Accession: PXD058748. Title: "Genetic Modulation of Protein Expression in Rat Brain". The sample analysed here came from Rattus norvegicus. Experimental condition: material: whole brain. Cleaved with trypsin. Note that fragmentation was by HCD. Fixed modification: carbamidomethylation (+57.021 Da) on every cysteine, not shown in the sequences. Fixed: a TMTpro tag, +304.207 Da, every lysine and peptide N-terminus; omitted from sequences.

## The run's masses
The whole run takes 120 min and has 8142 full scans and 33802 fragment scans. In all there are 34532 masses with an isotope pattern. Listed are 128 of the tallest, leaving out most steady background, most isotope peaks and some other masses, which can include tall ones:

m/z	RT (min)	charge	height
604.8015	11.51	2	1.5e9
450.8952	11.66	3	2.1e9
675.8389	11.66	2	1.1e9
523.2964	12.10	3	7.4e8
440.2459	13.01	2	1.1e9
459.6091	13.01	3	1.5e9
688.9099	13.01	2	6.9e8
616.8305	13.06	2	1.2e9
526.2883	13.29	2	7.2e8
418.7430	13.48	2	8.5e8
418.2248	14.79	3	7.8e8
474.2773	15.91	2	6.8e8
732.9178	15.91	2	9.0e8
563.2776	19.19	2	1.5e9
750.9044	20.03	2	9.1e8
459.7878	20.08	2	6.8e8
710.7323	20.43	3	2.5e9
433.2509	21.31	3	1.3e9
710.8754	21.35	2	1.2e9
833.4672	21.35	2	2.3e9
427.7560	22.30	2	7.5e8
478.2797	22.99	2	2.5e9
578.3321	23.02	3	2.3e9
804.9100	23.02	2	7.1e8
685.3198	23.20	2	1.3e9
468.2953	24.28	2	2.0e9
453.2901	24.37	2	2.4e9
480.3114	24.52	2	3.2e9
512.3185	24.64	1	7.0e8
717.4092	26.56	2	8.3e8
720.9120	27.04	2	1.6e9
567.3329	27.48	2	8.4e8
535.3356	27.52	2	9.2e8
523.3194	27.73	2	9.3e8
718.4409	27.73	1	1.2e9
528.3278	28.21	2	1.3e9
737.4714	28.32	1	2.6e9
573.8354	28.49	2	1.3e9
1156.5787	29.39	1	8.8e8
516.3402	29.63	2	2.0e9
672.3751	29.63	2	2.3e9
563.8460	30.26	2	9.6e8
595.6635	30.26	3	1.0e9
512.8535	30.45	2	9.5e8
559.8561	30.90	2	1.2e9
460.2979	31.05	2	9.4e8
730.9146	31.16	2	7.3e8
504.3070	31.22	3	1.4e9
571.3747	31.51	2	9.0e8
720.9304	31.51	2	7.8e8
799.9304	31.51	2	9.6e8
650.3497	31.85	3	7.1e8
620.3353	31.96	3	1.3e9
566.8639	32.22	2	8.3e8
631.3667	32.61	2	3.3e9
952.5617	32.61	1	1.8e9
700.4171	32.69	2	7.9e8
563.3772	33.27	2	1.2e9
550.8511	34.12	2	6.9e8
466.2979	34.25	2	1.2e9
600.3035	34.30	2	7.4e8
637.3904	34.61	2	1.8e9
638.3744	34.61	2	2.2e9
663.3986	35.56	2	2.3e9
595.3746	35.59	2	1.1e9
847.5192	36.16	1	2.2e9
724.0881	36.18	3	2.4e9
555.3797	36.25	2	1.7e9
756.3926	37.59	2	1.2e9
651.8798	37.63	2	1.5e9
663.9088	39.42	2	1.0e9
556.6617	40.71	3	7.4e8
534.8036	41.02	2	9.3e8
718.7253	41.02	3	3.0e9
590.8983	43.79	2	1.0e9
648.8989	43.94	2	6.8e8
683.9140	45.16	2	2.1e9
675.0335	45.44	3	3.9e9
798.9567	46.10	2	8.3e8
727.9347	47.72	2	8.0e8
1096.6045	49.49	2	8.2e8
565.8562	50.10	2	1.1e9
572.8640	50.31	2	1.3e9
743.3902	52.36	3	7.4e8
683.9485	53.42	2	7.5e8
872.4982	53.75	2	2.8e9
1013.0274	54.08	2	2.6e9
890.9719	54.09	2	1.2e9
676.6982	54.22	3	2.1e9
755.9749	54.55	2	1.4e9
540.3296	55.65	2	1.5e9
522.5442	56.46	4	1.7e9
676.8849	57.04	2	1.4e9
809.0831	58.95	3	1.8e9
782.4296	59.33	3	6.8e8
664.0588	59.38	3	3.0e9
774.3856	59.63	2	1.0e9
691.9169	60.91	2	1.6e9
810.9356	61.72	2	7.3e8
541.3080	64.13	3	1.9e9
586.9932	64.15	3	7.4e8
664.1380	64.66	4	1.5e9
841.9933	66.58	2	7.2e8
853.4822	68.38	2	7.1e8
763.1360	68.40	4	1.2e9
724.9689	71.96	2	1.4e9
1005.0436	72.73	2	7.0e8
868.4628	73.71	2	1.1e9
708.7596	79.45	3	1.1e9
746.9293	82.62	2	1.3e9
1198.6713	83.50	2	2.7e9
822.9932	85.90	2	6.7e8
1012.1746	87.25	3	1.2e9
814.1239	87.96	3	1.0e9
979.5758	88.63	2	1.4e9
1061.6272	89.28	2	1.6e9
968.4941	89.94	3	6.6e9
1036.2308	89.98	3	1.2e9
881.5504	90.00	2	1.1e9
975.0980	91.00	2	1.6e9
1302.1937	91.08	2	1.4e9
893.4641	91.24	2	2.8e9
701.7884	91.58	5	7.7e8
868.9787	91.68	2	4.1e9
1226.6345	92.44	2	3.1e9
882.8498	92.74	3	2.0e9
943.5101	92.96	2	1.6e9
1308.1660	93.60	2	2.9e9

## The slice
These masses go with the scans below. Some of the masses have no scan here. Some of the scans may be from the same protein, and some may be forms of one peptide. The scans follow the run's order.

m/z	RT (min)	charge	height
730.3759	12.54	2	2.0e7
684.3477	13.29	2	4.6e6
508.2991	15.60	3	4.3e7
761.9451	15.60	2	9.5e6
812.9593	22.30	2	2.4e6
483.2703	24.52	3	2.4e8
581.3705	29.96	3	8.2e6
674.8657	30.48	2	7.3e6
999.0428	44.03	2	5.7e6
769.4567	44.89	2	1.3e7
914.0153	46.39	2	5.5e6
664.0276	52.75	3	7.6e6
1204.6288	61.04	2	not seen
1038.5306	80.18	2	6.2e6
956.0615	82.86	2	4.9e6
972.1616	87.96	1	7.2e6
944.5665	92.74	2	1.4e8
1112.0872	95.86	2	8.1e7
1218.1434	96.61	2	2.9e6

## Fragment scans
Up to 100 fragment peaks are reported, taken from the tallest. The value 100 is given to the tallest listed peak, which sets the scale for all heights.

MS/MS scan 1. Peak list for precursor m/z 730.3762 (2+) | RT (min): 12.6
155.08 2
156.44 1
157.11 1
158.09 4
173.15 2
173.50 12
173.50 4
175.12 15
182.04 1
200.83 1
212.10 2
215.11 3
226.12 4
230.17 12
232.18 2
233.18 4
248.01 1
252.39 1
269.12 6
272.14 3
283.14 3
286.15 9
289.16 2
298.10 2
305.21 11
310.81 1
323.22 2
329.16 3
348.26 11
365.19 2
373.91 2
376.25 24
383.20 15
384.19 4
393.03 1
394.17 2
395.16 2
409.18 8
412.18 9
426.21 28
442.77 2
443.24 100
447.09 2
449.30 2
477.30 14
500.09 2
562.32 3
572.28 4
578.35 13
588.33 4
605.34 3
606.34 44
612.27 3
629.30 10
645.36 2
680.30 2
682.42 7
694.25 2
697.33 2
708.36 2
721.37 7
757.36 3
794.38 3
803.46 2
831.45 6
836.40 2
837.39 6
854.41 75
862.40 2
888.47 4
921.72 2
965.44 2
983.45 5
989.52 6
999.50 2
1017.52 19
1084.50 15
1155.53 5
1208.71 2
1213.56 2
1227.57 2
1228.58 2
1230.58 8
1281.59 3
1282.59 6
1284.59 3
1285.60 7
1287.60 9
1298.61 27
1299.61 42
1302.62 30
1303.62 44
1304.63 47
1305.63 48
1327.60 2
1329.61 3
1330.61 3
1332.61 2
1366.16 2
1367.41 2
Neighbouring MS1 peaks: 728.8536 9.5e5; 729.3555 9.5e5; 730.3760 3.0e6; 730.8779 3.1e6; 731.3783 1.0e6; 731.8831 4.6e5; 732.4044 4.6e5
Fragment annotation: 155.08 PG internal, 157.11 y1-H2O+, 158.09 y1-NH3+, 175.12 y1+, 212.10 PGG internal, 215.11 y2-NH3+, 226.12 PQ internal, 269.12 PGGG internal, 272.14 y3-NH3+, 283.14 PQG internal, 289.16 y3+, 305.21 tag ion, 329.16 y4-NH3+, 348.26 a1+, 376.25 b1+, 412.18 EPQG internal, 426.21 y5-NH3+, 443.24 y5+, 449.30 a2+, 477.30 b2+, 572.28 y6+, 578.35 a3+, 588.33 b3-H2O+, 606.34 b3+, 612.27 y7-NH3+, 629.30 y7+, 721.37 precursor-H2O++, 757.36 y8+, 803.46 a5+, 831.45 b5+, 836.40 y9-H2O+, 837.39 y9-NH3+, 854.41 y9+, 888.47 b6+, 965.44 y10-H2O+, 983.45 y10+, 989.52 a7+, 999.50 b7-H2O+, 1017.52 b7+, 1084.50 y11+
Matches: {"ATEPQGEPGGGR": 0.99}

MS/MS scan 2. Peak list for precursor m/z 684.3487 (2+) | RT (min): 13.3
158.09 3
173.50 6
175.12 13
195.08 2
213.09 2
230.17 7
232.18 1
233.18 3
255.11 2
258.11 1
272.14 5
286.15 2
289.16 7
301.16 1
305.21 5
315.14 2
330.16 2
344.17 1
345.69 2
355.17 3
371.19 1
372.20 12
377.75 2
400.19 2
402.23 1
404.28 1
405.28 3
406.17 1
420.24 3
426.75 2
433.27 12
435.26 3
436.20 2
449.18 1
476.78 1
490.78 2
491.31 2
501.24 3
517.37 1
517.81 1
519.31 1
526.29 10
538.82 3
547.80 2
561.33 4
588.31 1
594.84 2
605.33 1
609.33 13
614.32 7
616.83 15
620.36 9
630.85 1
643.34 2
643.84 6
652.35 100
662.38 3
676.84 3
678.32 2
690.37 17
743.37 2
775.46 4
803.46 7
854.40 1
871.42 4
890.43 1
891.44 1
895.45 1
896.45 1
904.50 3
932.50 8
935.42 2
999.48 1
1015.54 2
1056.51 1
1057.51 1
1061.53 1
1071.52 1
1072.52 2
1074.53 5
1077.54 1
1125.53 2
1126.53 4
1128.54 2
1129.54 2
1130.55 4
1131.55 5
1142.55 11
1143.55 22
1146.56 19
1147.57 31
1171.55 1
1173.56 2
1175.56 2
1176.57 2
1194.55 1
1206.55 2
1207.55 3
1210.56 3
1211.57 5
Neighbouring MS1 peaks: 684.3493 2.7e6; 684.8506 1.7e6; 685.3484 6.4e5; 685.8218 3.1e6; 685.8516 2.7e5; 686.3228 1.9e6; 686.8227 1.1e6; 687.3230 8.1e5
Fragment annotation: 158.09 y1-NH3+, 175.12 y1+, 272.14 y2-NH3+, 289.16 y2+, 305.21 tag ion, 372.20 y3-CH4SO+, 405.28 a1+, 433.27 b1+, 436.20 y3+, 501.24 y4-CH4SO+, 561.33 b2+, 614.32 y5-CH4SO+, 652.35 precursor-CH4SO++, 662.38 a3+, 678.32 y5+, 690.37 b3+, 743.37 y6-CH4SO+, 775.46 a4+, 803.46 b4+, 871.42 y7-CH4SO+, 904.50 a5+, 932.50 b5+, 935.42 y7+, 1015.54 b6-CH4SO+, 1061.53 b6-H2O+, 1175.56 b7-H2O+, 1176.57 b7-H2O+ iso1
Matches: {"QQEIEM[+15.9949]NR": 0.99}

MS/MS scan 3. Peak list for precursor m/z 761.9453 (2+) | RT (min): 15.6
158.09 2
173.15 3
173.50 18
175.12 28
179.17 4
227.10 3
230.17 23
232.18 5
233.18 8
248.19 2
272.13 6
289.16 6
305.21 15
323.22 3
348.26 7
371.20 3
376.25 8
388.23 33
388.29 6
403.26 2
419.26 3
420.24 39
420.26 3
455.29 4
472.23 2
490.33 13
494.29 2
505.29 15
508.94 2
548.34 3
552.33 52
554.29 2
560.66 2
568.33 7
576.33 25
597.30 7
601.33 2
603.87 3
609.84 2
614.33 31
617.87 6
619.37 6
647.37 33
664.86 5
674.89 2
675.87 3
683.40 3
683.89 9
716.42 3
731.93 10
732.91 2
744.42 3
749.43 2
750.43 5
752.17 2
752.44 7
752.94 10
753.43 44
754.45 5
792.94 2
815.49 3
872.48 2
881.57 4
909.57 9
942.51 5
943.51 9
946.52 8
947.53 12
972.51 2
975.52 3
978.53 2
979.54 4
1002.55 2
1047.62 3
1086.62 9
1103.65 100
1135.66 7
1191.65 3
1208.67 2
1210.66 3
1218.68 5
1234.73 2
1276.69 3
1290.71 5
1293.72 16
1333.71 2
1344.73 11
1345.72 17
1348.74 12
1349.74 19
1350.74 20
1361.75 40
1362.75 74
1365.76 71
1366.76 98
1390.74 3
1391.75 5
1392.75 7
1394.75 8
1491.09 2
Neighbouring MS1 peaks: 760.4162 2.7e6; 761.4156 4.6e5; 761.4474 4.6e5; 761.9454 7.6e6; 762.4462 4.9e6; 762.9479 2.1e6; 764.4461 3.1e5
Fragment annotation: 158.09 y1-NH3+, 175.12 y1+, 272.13 y2-NH3+, 289.16 y2+, 305.21 tag ion, 371.20 y3-NH3+, 388.23 y3+, 420.24 b1+, 552.33 y7++, 568.33 b5++, 597.30 y5-NH3+, 614.33 y5+, 617.87 b6++, 674.89 b7++, 716.42 GKPE internal, 752.94 precursor-H2O++, 753.43 precursor-NH3++, 881.57 a3+, 909.57 b3+, 1086.62 y7-NH3+, 1103.65 y7+, 1135.66 b5+, 1234.73 b6+
Matches: {"DGKPEVNR": 0.90}

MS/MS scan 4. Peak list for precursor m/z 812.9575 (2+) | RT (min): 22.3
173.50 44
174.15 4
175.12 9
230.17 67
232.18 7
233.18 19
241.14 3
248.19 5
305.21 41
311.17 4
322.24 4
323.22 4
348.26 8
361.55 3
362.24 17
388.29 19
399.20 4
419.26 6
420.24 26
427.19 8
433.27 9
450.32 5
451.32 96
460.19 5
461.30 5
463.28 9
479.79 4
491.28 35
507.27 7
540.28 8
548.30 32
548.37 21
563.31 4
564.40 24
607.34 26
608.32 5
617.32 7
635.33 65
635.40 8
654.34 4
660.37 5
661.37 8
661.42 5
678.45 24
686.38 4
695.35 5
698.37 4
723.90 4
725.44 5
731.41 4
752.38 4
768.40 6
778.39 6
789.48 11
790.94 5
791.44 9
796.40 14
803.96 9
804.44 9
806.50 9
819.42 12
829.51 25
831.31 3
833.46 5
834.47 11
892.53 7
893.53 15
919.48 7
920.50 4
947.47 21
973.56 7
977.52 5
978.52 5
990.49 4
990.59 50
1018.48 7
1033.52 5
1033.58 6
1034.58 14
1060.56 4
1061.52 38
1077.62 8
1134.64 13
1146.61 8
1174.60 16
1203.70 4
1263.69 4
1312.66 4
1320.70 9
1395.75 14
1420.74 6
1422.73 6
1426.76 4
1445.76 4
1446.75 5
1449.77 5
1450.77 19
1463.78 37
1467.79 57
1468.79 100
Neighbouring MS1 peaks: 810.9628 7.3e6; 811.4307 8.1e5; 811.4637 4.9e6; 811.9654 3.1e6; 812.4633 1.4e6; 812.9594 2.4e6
Fragment annotation: 305.21 tag ion, 362.24 b1+, 427.19 PSQN internal, 451.32 y1+, 463.28 a2+, 491.28 b2+, 540.28 PSQNI internal, 548.30 b3+, 564.40 y2+, 607.34 a4+, 617.32 b4-H2O+, 635.33 b4+, 661.42 y3-NH3+, 678.45 y3+, 789.48 y4-NH3+, 803.96 precursor-H2O++, 804.44 precursor-NH3++, 806.50 y4+, 819.42 b6+, 893.53 y5+, 919.48 a7+, 947.47 b7+, 973.56 y6-NH3+, 990.59 y6+, 1033.52 a8+, 1061.52 b8+, 1077.62 y7+, 1134.64 y8+, 1146.61 a9+, 1174.60 b9+, 1263.69 y9+
Matches: {"GEGSPSQNIK": 0.99}

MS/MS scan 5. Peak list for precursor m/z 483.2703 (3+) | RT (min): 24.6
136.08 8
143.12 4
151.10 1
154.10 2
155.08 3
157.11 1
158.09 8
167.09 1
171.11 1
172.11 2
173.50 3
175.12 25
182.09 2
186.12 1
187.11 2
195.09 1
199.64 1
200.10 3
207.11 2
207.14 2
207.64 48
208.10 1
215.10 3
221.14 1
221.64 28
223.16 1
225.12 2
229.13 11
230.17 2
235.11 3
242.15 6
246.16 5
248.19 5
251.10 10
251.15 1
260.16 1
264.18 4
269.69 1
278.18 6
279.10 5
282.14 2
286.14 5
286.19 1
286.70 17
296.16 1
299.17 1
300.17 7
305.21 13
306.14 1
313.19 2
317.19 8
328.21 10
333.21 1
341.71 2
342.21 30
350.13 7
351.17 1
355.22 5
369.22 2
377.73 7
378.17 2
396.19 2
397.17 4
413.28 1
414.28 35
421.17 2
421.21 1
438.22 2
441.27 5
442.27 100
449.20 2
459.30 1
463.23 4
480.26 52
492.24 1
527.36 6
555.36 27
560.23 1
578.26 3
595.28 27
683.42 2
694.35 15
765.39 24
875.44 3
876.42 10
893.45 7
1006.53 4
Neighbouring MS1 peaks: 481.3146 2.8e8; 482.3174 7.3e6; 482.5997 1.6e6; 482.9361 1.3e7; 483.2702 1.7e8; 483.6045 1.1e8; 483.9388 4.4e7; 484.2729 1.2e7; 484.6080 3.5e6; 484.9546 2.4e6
Fragment annotation: 136.08 imm. Y, 143.12 AV-CO internal, 157.11 y1-H2O+, 158.09 y1-NH3+, 171.11 AV internal, 172.11 QA-CO internal, 175.12 y1+, 187.11 VD-CO internal, 200.10 QA internal, 207.11 YA-CO internal, 215.10 VD internal, 221.64 b1++, 229.13 y2-NH3+, 235.11 YA internal, 242.15 LQ internal, 246.16 y2+, 251.10 DY-CO internal, 278.18 b2++, 279.10 DY internal, 286.14 AVD internal, 299.17 QAV internal, 300.17 y3-NH3+, 305.21 tag ion, 306.14 YAA internal, 313.19 LQA internal, 317.19 y3+, 333.21 b3-H2O++, 342.21 b3++, 350.13 DYA internal, 369.22 b4-NH3++, 377.73 b4++, 378.17 VDY internal, 414.28 a1+, 421.17 DYAA internal, 438.22 y8-H2O++, 442.27 b1+, 449.20 AVDY internal, 463.23 y4-NH3+, 480.26 y4+, 527.36 a2+, 555.36 b2+, 578.26 y5-NH3+, 595.28 y5+, 683.42 b3+, 694.35 y6+, 765.39 y7+, 875.44 y8-H2O+, 876.42 y8-NH3+, 893.45 y8+, 1006.53 y9+
Matches: {"HLQAVDYAAR": 0.99}

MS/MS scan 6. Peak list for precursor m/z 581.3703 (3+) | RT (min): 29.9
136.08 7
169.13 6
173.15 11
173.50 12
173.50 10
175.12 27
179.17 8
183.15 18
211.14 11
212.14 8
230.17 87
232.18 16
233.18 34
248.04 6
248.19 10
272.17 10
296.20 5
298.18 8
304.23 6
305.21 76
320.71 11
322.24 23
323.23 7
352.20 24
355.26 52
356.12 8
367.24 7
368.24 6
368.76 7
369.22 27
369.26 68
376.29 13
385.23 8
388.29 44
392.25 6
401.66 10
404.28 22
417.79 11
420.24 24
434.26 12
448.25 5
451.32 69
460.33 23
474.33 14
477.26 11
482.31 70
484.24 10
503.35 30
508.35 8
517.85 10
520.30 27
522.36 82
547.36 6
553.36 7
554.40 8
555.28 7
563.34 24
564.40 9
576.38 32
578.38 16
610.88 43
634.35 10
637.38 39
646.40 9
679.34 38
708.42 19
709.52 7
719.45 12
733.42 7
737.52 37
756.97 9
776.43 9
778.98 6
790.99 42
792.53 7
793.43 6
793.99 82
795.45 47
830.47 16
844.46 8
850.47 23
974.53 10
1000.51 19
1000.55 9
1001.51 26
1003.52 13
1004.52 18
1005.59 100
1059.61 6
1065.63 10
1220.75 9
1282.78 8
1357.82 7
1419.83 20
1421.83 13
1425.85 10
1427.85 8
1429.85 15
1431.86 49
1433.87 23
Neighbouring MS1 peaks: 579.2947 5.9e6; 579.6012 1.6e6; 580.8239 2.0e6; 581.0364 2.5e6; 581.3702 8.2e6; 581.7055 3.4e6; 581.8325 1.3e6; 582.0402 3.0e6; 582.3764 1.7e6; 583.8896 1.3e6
Fragment annotation: 298.18 PIS internal, 305.21 tag ion, 369.26 b1++, 417.79 b2++, 451.32 y1+, 474.33 b3++, 484.24 PISAD internal, 517.85 b4++, 522.36 y2+, 553.36 b5++, 555.28 PISADA internal, 610.88 b6++, 637.38 y3+, 646.40 b7++, 708.42 y4+, 709.52 a1+, 737.52 b1+, 795.45 y5+, 1005.59 y7+, 1220.75 b6+
Matches: {"KPISADAK": 0.99}

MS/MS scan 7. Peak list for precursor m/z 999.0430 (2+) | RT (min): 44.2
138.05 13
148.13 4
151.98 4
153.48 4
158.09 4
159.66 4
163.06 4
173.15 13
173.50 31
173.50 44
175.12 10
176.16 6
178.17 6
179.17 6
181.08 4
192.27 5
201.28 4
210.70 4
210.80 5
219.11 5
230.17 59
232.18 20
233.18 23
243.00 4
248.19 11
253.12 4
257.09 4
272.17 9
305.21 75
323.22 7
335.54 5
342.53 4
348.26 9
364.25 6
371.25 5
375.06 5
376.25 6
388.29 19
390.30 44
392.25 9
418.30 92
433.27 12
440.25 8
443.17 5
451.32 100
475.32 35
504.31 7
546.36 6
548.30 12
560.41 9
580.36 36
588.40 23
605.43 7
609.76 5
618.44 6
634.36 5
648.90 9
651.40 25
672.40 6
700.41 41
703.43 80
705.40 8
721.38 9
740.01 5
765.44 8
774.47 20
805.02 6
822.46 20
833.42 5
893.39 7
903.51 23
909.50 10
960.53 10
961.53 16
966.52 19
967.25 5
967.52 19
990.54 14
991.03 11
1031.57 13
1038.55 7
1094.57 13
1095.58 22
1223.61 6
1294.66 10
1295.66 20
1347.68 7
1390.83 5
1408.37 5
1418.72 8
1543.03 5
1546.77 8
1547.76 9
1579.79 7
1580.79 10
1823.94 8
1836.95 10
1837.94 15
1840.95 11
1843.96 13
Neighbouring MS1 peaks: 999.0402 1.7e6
Fragment annotation: 305.21 tag ion, 390.30 a1+, 418.30 b1+, 451.32 y1+, 475.32 b2+, 560.41 a3+, 580.36 y2+, 588.40 b3+, 651.40 y3+, 703.43 b4+, 765.44 y4+, 774.47 b5+, 822.46 y5+, 903.51 b6+, 909.50 y6+, 960.53 b7+, 966.52 y7+, 967.52 y7+ iso1, 1031.57 b8+, 1094.57 y9+, 1223.61 y10+, 1294.66 y11+, 1546.77 b14+, 1547.76 b14+ iso1, 1579.79 y14+, 1580.79 y14+ iso1
Matches: {"IGLDAEGAGSGNAEK": 0.99}

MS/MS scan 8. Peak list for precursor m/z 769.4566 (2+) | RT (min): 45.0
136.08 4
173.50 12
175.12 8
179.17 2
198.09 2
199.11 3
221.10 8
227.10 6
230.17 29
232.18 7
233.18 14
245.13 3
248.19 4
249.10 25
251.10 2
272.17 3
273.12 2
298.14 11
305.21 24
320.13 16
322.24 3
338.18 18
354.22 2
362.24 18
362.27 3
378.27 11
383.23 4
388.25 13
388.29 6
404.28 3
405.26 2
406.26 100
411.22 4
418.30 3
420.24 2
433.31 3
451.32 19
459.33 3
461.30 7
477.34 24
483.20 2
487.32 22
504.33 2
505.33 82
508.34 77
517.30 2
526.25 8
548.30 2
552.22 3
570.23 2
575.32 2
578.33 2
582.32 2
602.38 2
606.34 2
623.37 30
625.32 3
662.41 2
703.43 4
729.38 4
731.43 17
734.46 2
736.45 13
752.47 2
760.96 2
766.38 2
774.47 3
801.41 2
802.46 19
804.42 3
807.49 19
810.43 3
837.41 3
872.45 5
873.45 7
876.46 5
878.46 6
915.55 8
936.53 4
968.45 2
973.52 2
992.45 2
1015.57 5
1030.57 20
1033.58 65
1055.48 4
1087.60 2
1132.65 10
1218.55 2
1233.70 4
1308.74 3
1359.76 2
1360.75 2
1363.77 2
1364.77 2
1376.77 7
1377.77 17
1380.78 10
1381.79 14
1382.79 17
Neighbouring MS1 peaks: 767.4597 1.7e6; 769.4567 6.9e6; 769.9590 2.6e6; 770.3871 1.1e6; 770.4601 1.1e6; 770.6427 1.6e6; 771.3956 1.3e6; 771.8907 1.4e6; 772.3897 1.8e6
Fragment annotation: 199.11 PE-CO internal, 227.10 PE internal, 298.14 PEA internal, 305.21 tag ion, 378.27 a1+, 406.26 b1+, 411.22 PEAI internal, 433.31 y1-H2O+, 451.32 y1+, 477.34 a2+, 487.32 b2-H2O+, 505.33 b2+, 508.34 y2+, 517.30 y7++, 526.25 PEAID internal, 602.38 b3+, 606.34 y3-NH3+, 623.37 y3+, 703.43 a4+, 731.43 b4+, 736.45 y4+, 774.47 a5+, 802.46 b5+, 807.49 y5+, 915.55 b6+, 936.53 y6+, 1015.57 y7-H2O+, 1030.57 b7+, 1033.58 y7+, 1087.60 b8+, 1132.65 y8+
Matches: {"TVPEAIDGK": 0.99}

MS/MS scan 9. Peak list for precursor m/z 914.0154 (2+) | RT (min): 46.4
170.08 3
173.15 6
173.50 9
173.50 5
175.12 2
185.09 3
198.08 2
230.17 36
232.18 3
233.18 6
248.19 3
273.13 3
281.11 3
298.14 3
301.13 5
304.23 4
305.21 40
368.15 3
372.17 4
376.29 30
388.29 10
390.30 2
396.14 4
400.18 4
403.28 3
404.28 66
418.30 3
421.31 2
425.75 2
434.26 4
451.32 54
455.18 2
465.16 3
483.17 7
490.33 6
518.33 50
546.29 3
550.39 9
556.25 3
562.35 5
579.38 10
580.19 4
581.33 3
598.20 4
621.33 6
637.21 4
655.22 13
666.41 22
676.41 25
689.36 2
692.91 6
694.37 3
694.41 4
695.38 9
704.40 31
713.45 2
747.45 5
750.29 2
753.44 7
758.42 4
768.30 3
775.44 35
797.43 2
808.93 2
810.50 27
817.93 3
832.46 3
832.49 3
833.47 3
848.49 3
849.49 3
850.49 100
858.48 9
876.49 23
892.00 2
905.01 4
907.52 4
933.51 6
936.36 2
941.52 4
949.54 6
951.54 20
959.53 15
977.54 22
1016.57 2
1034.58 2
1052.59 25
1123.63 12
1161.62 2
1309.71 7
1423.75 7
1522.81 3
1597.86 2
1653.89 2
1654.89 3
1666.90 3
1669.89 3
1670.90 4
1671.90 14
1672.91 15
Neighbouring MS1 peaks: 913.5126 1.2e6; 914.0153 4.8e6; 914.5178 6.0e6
Fragment annotation: 185.09 PS internal, 273.13 NW-CO internal, 301.13 NW internal, 305.21 tag ion, 372.17 NWA internal, 376.29 a1+, 400.18 PSSQ internal, 404.28 b1+, 425.75 y5++, 451.32 y1+, 490.33 a2+, 518.33 b2+, 562.35 y2-NH3+, 579.38 y2+, 666.41 y3+, 676.41 a3+, 704.40 b3+, 747.45 a4+, 753.44 y4+, 758.42 b4-NH3+, 775.44 b4+, 833.47 y5-NH3+, 848.49 a5+, 850.49 y5+, 858.48 b5-H2O+, 876.49 b5+, 905.01 precursor-H2O++, 949.54 a6+, 951.54 y6+, 959.53 b6-H2O+, 977.54 b6+, 1034.58 y7-H2O+, 1052.59 y7+, 1123.63 y8+, 1161.62 b8+, 1309.71 y9+, 1423.75 y10+
Matches: {"VNWATTPSSQK": 0.99}

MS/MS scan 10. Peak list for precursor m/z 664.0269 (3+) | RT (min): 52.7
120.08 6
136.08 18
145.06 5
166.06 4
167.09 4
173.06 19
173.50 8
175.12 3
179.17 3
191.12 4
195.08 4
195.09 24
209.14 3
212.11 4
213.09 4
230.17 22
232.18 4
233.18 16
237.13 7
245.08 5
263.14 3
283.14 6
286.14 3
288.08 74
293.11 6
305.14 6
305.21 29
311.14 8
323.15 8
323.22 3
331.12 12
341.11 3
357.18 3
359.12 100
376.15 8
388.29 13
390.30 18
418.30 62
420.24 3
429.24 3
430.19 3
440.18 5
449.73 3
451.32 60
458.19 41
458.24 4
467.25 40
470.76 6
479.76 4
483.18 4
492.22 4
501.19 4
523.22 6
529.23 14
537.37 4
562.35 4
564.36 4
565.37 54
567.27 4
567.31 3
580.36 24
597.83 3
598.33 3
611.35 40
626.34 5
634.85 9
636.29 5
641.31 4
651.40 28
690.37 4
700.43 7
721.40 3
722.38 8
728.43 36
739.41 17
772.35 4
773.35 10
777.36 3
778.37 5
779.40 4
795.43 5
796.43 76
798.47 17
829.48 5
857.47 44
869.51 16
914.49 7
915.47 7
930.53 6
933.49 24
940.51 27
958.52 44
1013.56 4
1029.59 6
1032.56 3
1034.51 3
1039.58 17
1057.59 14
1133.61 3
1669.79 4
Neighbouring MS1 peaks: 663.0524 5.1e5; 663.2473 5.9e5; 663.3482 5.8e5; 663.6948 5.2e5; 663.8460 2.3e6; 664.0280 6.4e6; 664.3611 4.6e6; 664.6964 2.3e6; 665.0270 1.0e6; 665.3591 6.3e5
Fragment annotation: 120.08 imm. F, 136.08 imm. Y, 167.09 HG-CO internal, 195.09 HG internal, 209.14 VH-CO internal, 237.13 VH internal, 283.14 FY-CO internal, 293.11 YE internal, 305.21 tag ion, 311.14 FY internal, 323.15 HGQ internal, 390.30 a1+, 418.30 b1+, 440.18 FYE internal, 451.32 y1+, 467.25 y5++, 483.18 HGQC internal, 537.37 a2+, 565.37 b2+, 567.31 y7++, 597.83 b7++, 598.33 b7++ iso1, 611.35 y2+, 626.34 b8++, 690.37 b9++, 700.43 a3+, 721.40 y3-H2O+, 722.38 y3-NH3+, 728.43 b3+, 739.41 y3+, 778.37 y10-NH3++, 779.40 y4-NH3+, 796.43 y4+, 829.48 a4+, 857.47 b4+, 930.53 a5+, 933.49 y5+, 940.51 b5-H2O+, 958.52 b5+, 1029.59 a6+, 1032.56 y6+, 1039.58 b6-H2O+, 1057.59 b6+, 1133.61 y7+
Matches: {"IFYETVHGQCK": 0.99}

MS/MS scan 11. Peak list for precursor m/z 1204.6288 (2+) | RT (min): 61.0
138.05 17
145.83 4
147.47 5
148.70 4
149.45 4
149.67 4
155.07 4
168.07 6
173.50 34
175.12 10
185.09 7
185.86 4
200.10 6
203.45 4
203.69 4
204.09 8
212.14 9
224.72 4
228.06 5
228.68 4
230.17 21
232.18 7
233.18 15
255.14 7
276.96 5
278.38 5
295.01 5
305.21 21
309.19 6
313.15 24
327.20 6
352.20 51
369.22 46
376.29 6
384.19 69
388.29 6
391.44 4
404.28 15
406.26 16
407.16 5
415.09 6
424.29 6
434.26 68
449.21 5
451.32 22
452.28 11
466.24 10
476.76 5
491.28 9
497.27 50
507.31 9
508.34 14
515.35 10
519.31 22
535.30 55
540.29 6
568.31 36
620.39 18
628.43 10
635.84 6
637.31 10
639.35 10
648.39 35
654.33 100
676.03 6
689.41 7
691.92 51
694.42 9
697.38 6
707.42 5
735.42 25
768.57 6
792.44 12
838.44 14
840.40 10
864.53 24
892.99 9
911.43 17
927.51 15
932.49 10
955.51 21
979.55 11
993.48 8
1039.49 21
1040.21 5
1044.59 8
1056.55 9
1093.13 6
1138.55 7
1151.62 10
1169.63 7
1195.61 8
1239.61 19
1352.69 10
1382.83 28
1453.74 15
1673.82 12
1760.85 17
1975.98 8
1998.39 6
Fragment annotation: 175.12 y1+, 200.10 QA internal, 255.14 y2-NH3+, 305.21 tag ion, 352.20 y3-NH3+, 369.22 y3+, 406.26 a1+, 434.26 b1+, 466.24 y4-NH3+, 507.31 a2+, 535.30 b2+, 540.29 y5+, 620.39 a3+, 637.31 y6-NH3+, 648.39 b3+, 654.33 y6+, 707.42 a4+, 735.42 b4+, 792.44 b5+, 840.40 y8+, 911.43 y9+, 927.51 a6+, 955.51 b6+, 1039.49 y10+, 1056.55 b7+, 1138.55 y11+, 1151.62 b8-H2O+, 1169.63 b8+, 1195.61 precursor-H2O++, 1239.61 y12+, 1352.69 y13+, 1453.74 y14+, 1673.82 y16+, 1760.85 y17+
Matches: {"ETISGYTLTVQAADNGNPPR": 0.90}

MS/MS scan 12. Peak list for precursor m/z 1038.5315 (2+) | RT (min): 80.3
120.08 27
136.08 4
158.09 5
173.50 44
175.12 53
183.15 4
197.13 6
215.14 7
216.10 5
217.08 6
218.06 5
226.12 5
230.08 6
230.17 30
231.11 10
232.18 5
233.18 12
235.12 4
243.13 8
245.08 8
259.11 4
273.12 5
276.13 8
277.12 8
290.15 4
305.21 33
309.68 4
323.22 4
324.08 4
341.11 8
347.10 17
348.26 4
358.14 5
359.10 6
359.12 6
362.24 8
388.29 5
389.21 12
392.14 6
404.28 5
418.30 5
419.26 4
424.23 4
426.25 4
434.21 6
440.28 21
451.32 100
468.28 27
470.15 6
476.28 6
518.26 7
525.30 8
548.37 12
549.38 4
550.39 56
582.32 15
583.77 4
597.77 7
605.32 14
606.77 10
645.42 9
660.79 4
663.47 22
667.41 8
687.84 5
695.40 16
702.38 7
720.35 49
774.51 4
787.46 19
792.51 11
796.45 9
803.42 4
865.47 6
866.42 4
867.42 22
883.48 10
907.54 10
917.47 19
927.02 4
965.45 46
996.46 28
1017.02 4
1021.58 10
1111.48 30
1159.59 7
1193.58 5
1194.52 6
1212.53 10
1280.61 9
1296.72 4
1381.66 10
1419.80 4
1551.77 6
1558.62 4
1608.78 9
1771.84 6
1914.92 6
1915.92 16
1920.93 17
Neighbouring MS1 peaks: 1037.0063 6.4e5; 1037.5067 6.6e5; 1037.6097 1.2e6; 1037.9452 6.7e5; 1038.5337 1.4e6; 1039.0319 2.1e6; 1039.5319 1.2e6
Fragment annotation: 120.08 imm. F, 136.08 imm. Y, 158.09 y1-NH3+, 175.12 y1+, 273.12 y2-NH3+, 290.15 y2+, 305.21 tag ion, 389.21 y3+, 440.28 a1+, 468.28 b1+, 518.26 y4+, 525.30 b2+, 582.32 b3+, 667.41 a4+, 695.40 b4+, 702.38 y6+, 796.45 b5+, 803.42 y7+, 865.47 b6-H2O+, 883.48 b6+, 917.47 y8+, 1159.59 b8+, 1193.58 y10+, 1280.61 y11+, 1381.66 y12+, 1551.77 y14+, 1608.78 y15+
Matches: {"YGGITSFENTAIEVDR": 0.99}

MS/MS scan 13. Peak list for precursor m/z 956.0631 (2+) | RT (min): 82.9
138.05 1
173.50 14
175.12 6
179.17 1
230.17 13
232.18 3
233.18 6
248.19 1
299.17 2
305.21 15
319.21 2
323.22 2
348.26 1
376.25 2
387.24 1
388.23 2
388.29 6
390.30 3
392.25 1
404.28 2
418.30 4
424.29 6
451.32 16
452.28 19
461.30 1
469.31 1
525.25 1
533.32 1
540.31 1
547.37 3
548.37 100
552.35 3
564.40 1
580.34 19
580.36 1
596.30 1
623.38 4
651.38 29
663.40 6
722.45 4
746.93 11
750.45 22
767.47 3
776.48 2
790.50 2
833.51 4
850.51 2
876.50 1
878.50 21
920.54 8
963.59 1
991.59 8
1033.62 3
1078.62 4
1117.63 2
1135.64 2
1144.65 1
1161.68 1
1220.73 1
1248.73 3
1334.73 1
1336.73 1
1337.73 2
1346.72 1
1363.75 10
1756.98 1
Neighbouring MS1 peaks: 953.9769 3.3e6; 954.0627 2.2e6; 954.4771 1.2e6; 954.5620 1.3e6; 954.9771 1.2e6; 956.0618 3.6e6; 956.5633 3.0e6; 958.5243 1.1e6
Fragment annotation: 299.17 QAV internal, 305.21 tag ion, 424.29 a1+, 451.32 y1+, 452.28 b1+, 548.37 y2+, 552.35 a2+, 580.34 b2+, 623.38 a3+, 651.38 b3+, 663.40 y3+, 722.45 a4+, 750.45 b4+, 776.48 y4+, 833.51 y5+, 850.51 a5+, 878.50 b5+, 920.54 y6+, 963.59 a6+, 991.59 b6+, 1033.62 y7+, 1078.62 b7+, 1117.63 b8-H2O+, 1135.64 b8+, 1144.65 y8-NH3+, 1161.68 y8+, 1220.73 a9+, 1248.73 b9+, 1346.72 b10-NH3+, 1363.75 b10+
Matches: {"FQAVQISGLDPK": 0.99}

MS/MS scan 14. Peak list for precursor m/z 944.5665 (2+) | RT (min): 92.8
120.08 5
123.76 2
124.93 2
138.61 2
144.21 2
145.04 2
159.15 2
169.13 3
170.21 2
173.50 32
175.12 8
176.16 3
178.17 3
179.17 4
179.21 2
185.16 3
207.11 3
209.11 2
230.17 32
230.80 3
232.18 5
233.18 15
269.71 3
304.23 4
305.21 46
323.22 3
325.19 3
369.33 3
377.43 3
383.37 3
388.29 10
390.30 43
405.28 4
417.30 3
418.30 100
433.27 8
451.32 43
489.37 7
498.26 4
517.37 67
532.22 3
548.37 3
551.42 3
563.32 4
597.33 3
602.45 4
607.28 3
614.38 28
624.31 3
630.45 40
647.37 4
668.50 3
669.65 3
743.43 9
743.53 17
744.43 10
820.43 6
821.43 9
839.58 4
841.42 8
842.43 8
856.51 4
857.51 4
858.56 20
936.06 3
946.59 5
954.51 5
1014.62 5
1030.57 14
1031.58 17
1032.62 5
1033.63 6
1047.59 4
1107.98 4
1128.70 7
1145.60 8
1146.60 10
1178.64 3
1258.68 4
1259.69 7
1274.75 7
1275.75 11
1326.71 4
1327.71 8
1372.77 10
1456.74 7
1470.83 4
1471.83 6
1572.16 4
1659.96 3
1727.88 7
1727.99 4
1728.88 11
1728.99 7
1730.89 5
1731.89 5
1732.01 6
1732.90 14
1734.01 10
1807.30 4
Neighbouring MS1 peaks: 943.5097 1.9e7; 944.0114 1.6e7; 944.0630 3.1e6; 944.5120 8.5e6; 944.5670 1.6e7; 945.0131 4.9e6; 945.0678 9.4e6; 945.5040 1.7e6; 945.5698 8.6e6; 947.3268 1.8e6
Fragment annotation: 305.21 tag ion, 390.30 a1+, 418.30 b1+, 451.32 y1+, 489.37 a2+, 517.37 b2+, 602.45 a3+, 614.38 y2+, 630.45 b3+, 743.43 y3+, 743.53 b4+, 856.51 y4+, 857.51 y4+ iso1, 858.56 b5+, 1014.62 b7-H2O+, 1030.57 y6+, 1031.58 y6+ iso1, 1032.62 b7+, 1033.63 b7+ iso1, 1145.60 y7+, 1146.60 y7+ iso1, 1258.68 y8+, 1274.75 b9+, 1470.83 y10+, 1471.83 y10+ iso1
Matches: {"IVLLDSSLEYK": 0.99}

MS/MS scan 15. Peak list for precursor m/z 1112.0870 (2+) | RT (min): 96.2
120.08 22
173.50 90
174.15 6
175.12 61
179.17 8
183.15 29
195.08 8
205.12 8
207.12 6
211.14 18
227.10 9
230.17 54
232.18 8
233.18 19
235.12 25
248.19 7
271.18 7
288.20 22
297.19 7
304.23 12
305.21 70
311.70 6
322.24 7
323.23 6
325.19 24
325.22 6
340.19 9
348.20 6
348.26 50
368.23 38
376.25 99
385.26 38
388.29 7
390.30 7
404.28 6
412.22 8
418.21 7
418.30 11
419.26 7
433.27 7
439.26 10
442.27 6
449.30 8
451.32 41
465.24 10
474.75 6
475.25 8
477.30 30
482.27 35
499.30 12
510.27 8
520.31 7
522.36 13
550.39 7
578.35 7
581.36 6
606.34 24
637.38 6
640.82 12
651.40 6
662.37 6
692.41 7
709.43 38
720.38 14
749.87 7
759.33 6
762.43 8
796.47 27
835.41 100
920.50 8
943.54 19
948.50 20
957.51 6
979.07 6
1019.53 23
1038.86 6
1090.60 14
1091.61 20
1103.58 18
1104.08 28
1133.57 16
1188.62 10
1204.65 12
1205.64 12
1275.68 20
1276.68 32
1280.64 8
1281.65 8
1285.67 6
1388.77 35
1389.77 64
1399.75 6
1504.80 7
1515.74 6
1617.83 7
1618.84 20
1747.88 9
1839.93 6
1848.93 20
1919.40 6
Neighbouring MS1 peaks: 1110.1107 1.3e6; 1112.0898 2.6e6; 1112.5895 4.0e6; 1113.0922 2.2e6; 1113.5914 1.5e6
Fragment annotation: 120.08 imm. F, 175.12 y1+, 183.15 PL-CO internal, 211.14 PL internal, 271.18 y2-NH3+, 288.20 y2+, 305.21 tag ion, 325.19 PLN internal, 348.26 a1+, 368.23 y3-NH3+, 376.25 b1+, 385.26 y3+, 412.22 SPLN internal, 449.30 a2+, 477.30 b2+, 482.27 y4-NH3+, 499.30 y4+, 578.35 a3+, 606.34 b3+, 692.41 y6-NH3+, 709.43 y6+, 720.38 b4+, 796.47 y7+, 835.41 b5+, 920.50 a6+, 943.54 y8+, 948.50 b6+, 1019.53 b7+, 1090.60 y9+, 1103.58 precursor-NH3++, 1104.08 precursor-NH3++ iso1, 1133.57 b8+, 1204.65 y10+, 1205.64 y10+ iso1, 1275.68 y11+, 1280.64 b9+, 1281.65 b9+ iso1, 1388.77 y12+, 1617.83 y14+
Matches: {"ATENDIANFFSPLNPIR": 0.99}

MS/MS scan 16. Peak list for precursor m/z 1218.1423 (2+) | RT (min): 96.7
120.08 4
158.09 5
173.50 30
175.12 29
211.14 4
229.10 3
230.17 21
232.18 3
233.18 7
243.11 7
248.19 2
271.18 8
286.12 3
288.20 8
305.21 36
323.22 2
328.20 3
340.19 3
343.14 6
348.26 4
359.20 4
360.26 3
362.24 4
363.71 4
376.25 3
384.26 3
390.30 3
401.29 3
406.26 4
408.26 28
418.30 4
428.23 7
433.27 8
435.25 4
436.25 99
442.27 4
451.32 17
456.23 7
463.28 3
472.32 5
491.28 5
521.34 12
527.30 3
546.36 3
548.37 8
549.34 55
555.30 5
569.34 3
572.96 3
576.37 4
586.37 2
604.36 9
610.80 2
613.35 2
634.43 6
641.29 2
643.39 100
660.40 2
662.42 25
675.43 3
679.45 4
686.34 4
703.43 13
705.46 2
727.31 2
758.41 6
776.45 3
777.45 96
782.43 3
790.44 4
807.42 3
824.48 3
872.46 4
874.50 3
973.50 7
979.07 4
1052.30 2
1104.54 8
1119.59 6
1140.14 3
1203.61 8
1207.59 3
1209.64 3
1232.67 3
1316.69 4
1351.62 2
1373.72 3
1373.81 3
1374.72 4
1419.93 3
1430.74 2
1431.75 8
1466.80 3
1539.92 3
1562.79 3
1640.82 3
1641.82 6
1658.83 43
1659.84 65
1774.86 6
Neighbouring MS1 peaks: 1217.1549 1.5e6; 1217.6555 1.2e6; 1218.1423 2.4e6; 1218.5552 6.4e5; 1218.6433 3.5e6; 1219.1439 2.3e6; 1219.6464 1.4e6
Fragment annotation: 158.09 y1-NH3+, 175.12 y1+, 229.10 PM internal, 243.11 GNA internal, 271.18 y2-NH3+, 286.12 PMG internal, 288.20 y2+, 305.21 tag ion, 343.14 PMGG internal, 384.26 y3-NH3+, 401.29 y3+, 408.26 a1+, 436.25 b1+, 456.23 PMGGI internal, 472.32 y4+, 521.34 a2+, 549.34 b2+, 555.30 PMGGIV internal, 569.34 y5-NH3+, 586.37 y5+, 634.43 a3+, 643.39 y6+, 662.42 b3+, 758.41 y7+, 777.45 b4+, 872.46 y8+, 874.50 b5+, 973.50 y9+, 1104.54 y10+, 1119.59 b8+, 1203.61 y11+, 1209.64 precursor-NH3++, 1232.67 b9+, 1316.69 y12+, 1373.72 y13+, 1374.72 y13+ iso1, 1430.74 y14+, 1640.82 y16-H2O+, 1641.82 y16-NH3+, 1658.83 y16+, 1659.84 y16+ iso1
Matches: {"MLLDPMGGIVMTNDGNAILR": 0.99}

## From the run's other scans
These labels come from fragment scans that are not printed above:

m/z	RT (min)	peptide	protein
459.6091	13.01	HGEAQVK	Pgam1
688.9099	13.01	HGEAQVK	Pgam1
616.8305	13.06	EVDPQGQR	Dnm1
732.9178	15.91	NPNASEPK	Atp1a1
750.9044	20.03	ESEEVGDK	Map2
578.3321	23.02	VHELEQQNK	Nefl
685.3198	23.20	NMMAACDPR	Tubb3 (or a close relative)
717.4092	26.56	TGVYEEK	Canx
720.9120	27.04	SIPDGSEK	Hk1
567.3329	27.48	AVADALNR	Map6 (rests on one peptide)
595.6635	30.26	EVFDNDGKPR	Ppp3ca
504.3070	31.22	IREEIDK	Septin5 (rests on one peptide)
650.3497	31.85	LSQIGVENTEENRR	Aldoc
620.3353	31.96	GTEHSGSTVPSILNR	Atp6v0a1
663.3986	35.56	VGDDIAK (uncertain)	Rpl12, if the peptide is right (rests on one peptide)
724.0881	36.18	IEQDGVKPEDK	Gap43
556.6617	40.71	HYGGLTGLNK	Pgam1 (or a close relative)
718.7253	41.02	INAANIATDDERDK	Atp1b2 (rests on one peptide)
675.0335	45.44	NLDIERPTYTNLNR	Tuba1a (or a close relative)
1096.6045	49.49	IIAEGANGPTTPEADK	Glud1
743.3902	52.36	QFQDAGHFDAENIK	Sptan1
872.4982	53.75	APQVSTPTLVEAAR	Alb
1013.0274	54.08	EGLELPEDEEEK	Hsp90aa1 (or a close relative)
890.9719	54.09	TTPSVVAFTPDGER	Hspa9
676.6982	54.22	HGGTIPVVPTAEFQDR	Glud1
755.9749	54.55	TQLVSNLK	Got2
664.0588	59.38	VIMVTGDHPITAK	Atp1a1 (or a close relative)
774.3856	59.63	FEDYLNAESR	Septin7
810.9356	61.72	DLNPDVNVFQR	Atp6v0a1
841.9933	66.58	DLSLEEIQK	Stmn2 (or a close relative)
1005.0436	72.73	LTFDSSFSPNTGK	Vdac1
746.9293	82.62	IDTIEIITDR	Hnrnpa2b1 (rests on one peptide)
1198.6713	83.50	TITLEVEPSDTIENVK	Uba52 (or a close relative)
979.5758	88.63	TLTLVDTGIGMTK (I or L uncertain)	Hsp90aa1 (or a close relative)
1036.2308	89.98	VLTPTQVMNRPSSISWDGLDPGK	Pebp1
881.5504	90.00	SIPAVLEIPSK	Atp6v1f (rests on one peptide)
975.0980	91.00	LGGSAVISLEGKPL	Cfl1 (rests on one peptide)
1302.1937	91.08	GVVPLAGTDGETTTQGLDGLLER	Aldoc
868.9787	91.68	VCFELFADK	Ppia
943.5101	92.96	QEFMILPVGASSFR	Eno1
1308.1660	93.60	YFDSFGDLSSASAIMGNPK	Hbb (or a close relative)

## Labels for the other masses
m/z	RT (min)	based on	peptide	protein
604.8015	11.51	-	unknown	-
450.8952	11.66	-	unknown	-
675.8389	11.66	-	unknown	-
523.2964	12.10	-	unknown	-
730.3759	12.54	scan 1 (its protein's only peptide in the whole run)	ATEPQGEPGGGR	Rab11fip5 (rests on one peptide)
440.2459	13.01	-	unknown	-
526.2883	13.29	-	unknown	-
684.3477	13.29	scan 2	QQEIEM[+15.9949]NR	Myo6
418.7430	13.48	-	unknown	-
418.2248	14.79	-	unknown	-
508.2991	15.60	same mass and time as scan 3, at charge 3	DGKPEVNR	Myo6
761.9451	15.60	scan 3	DGKPEVNR	Myo6
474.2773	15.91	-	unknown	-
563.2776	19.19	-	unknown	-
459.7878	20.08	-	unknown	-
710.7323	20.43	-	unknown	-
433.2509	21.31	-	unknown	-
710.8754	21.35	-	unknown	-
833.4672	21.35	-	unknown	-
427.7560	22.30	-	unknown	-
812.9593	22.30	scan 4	GEGSPSQNIK	Rrbp1
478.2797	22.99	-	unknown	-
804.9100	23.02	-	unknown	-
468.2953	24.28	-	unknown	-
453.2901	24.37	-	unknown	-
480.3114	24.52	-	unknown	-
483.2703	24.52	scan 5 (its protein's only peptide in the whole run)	HLQAVDYAAR	Sv2a (rests on one peptide)
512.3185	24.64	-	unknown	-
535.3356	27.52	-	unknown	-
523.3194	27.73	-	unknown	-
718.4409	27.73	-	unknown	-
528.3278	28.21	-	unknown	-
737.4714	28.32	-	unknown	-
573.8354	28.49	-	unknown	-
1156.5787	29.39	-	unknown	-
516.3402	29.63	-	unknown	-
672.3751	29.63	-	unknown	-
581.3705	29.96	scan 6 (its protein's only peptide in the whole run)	KPISADAK	Fhl1 (rests on one peptide)
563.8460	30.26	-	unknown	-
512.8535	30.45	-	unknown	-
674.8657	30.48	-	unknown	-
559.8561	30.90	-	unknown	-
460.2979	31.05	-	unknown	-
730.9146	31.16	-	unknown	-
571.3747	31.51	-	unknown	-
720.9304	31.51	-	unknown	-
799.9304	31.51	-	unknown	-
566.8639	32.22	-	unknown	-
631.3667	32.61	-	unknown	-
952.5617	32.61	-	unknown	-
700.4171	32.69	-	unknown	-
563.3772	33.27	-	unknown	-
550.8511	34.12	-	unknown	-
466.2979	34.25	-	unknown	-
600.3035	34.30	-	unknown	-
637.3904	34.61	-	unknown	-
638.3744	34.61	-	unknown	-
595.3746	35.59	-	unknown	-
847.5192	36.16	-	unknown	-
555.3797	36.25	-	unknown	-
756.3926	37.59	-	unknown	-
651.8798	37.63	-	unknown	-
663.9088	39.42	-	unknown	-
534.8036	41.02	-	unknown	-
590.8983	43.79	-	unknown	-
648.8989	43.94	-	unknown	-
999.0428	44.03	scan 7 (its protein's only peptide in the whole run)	IGLDAEGAGSGNAEK	Uros (rests on one peptide)
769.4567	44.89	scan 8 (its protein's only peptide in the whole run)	TVPEAIDGK	Cntn3 (rests on one peptide)
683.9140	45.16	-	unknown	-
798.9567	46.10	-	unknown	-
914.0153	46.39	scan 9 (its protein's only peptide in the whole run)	VNWATTPSSQK	Tial1 (rests on one peptide)
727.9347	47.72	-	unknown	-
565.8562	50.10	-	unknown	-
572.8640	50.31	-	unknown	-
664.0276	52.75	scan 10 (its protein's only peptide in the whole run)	IFYETVHGQCK	Fetub (rests on one peptide)
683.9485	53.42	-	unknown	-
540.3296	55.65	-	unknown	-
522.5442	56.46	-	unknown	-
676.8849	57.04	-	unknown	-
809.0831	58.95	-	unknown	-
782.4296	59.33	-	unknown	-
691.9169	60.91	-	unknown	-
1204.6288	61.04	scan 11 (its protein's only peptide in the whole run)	ETISGYTLTVQAADNGNPPR	Fat1 (rests on one peptide)
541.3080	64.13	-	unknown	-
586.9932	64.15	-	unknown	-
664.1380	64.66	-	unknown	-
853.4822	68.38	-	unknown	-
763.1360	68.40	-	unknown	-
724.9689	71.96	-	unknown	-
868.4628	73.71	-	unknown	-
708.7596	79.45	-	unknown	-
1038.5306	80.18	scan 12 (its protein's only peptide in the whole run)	YGGITSFENTAIEVDR	Slc6a7 (rests on one peptide)
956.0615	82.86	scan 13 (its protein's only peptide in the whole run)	FQAVQISGLDPK	Pdf (rests on one peptide)
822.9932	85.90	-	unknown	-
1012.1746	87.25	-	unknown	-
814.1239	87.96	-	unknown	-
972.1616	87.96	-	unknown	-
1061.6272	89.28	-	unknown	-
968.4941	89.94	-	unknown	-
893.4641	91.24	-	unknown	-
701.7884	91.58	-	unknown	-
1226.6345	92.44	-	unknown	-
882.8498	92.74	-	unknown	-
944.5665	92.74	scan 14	IVLLDSSLEYK	Cct3
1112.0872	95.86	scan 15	ATENDIANFFSPLNPIR	Hnrnph3
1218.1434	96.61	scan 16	MLLDPMGGIVMTNDGNAILR	Cct3

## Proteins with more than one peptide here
- Scans 2 and 3: 2 peptides of Unconventional myosin-VI (Myo6, A0A8I6ACM8). These scans cover residues 862-869 and 1168-1175 of its 1294 residues.
- Scans 14 and 16: 2 peptides of T-complex protein 1 subunit gamma (Cct3, Q6P502). These scans cover residues 49-68 and 238-248 of its 545 residues.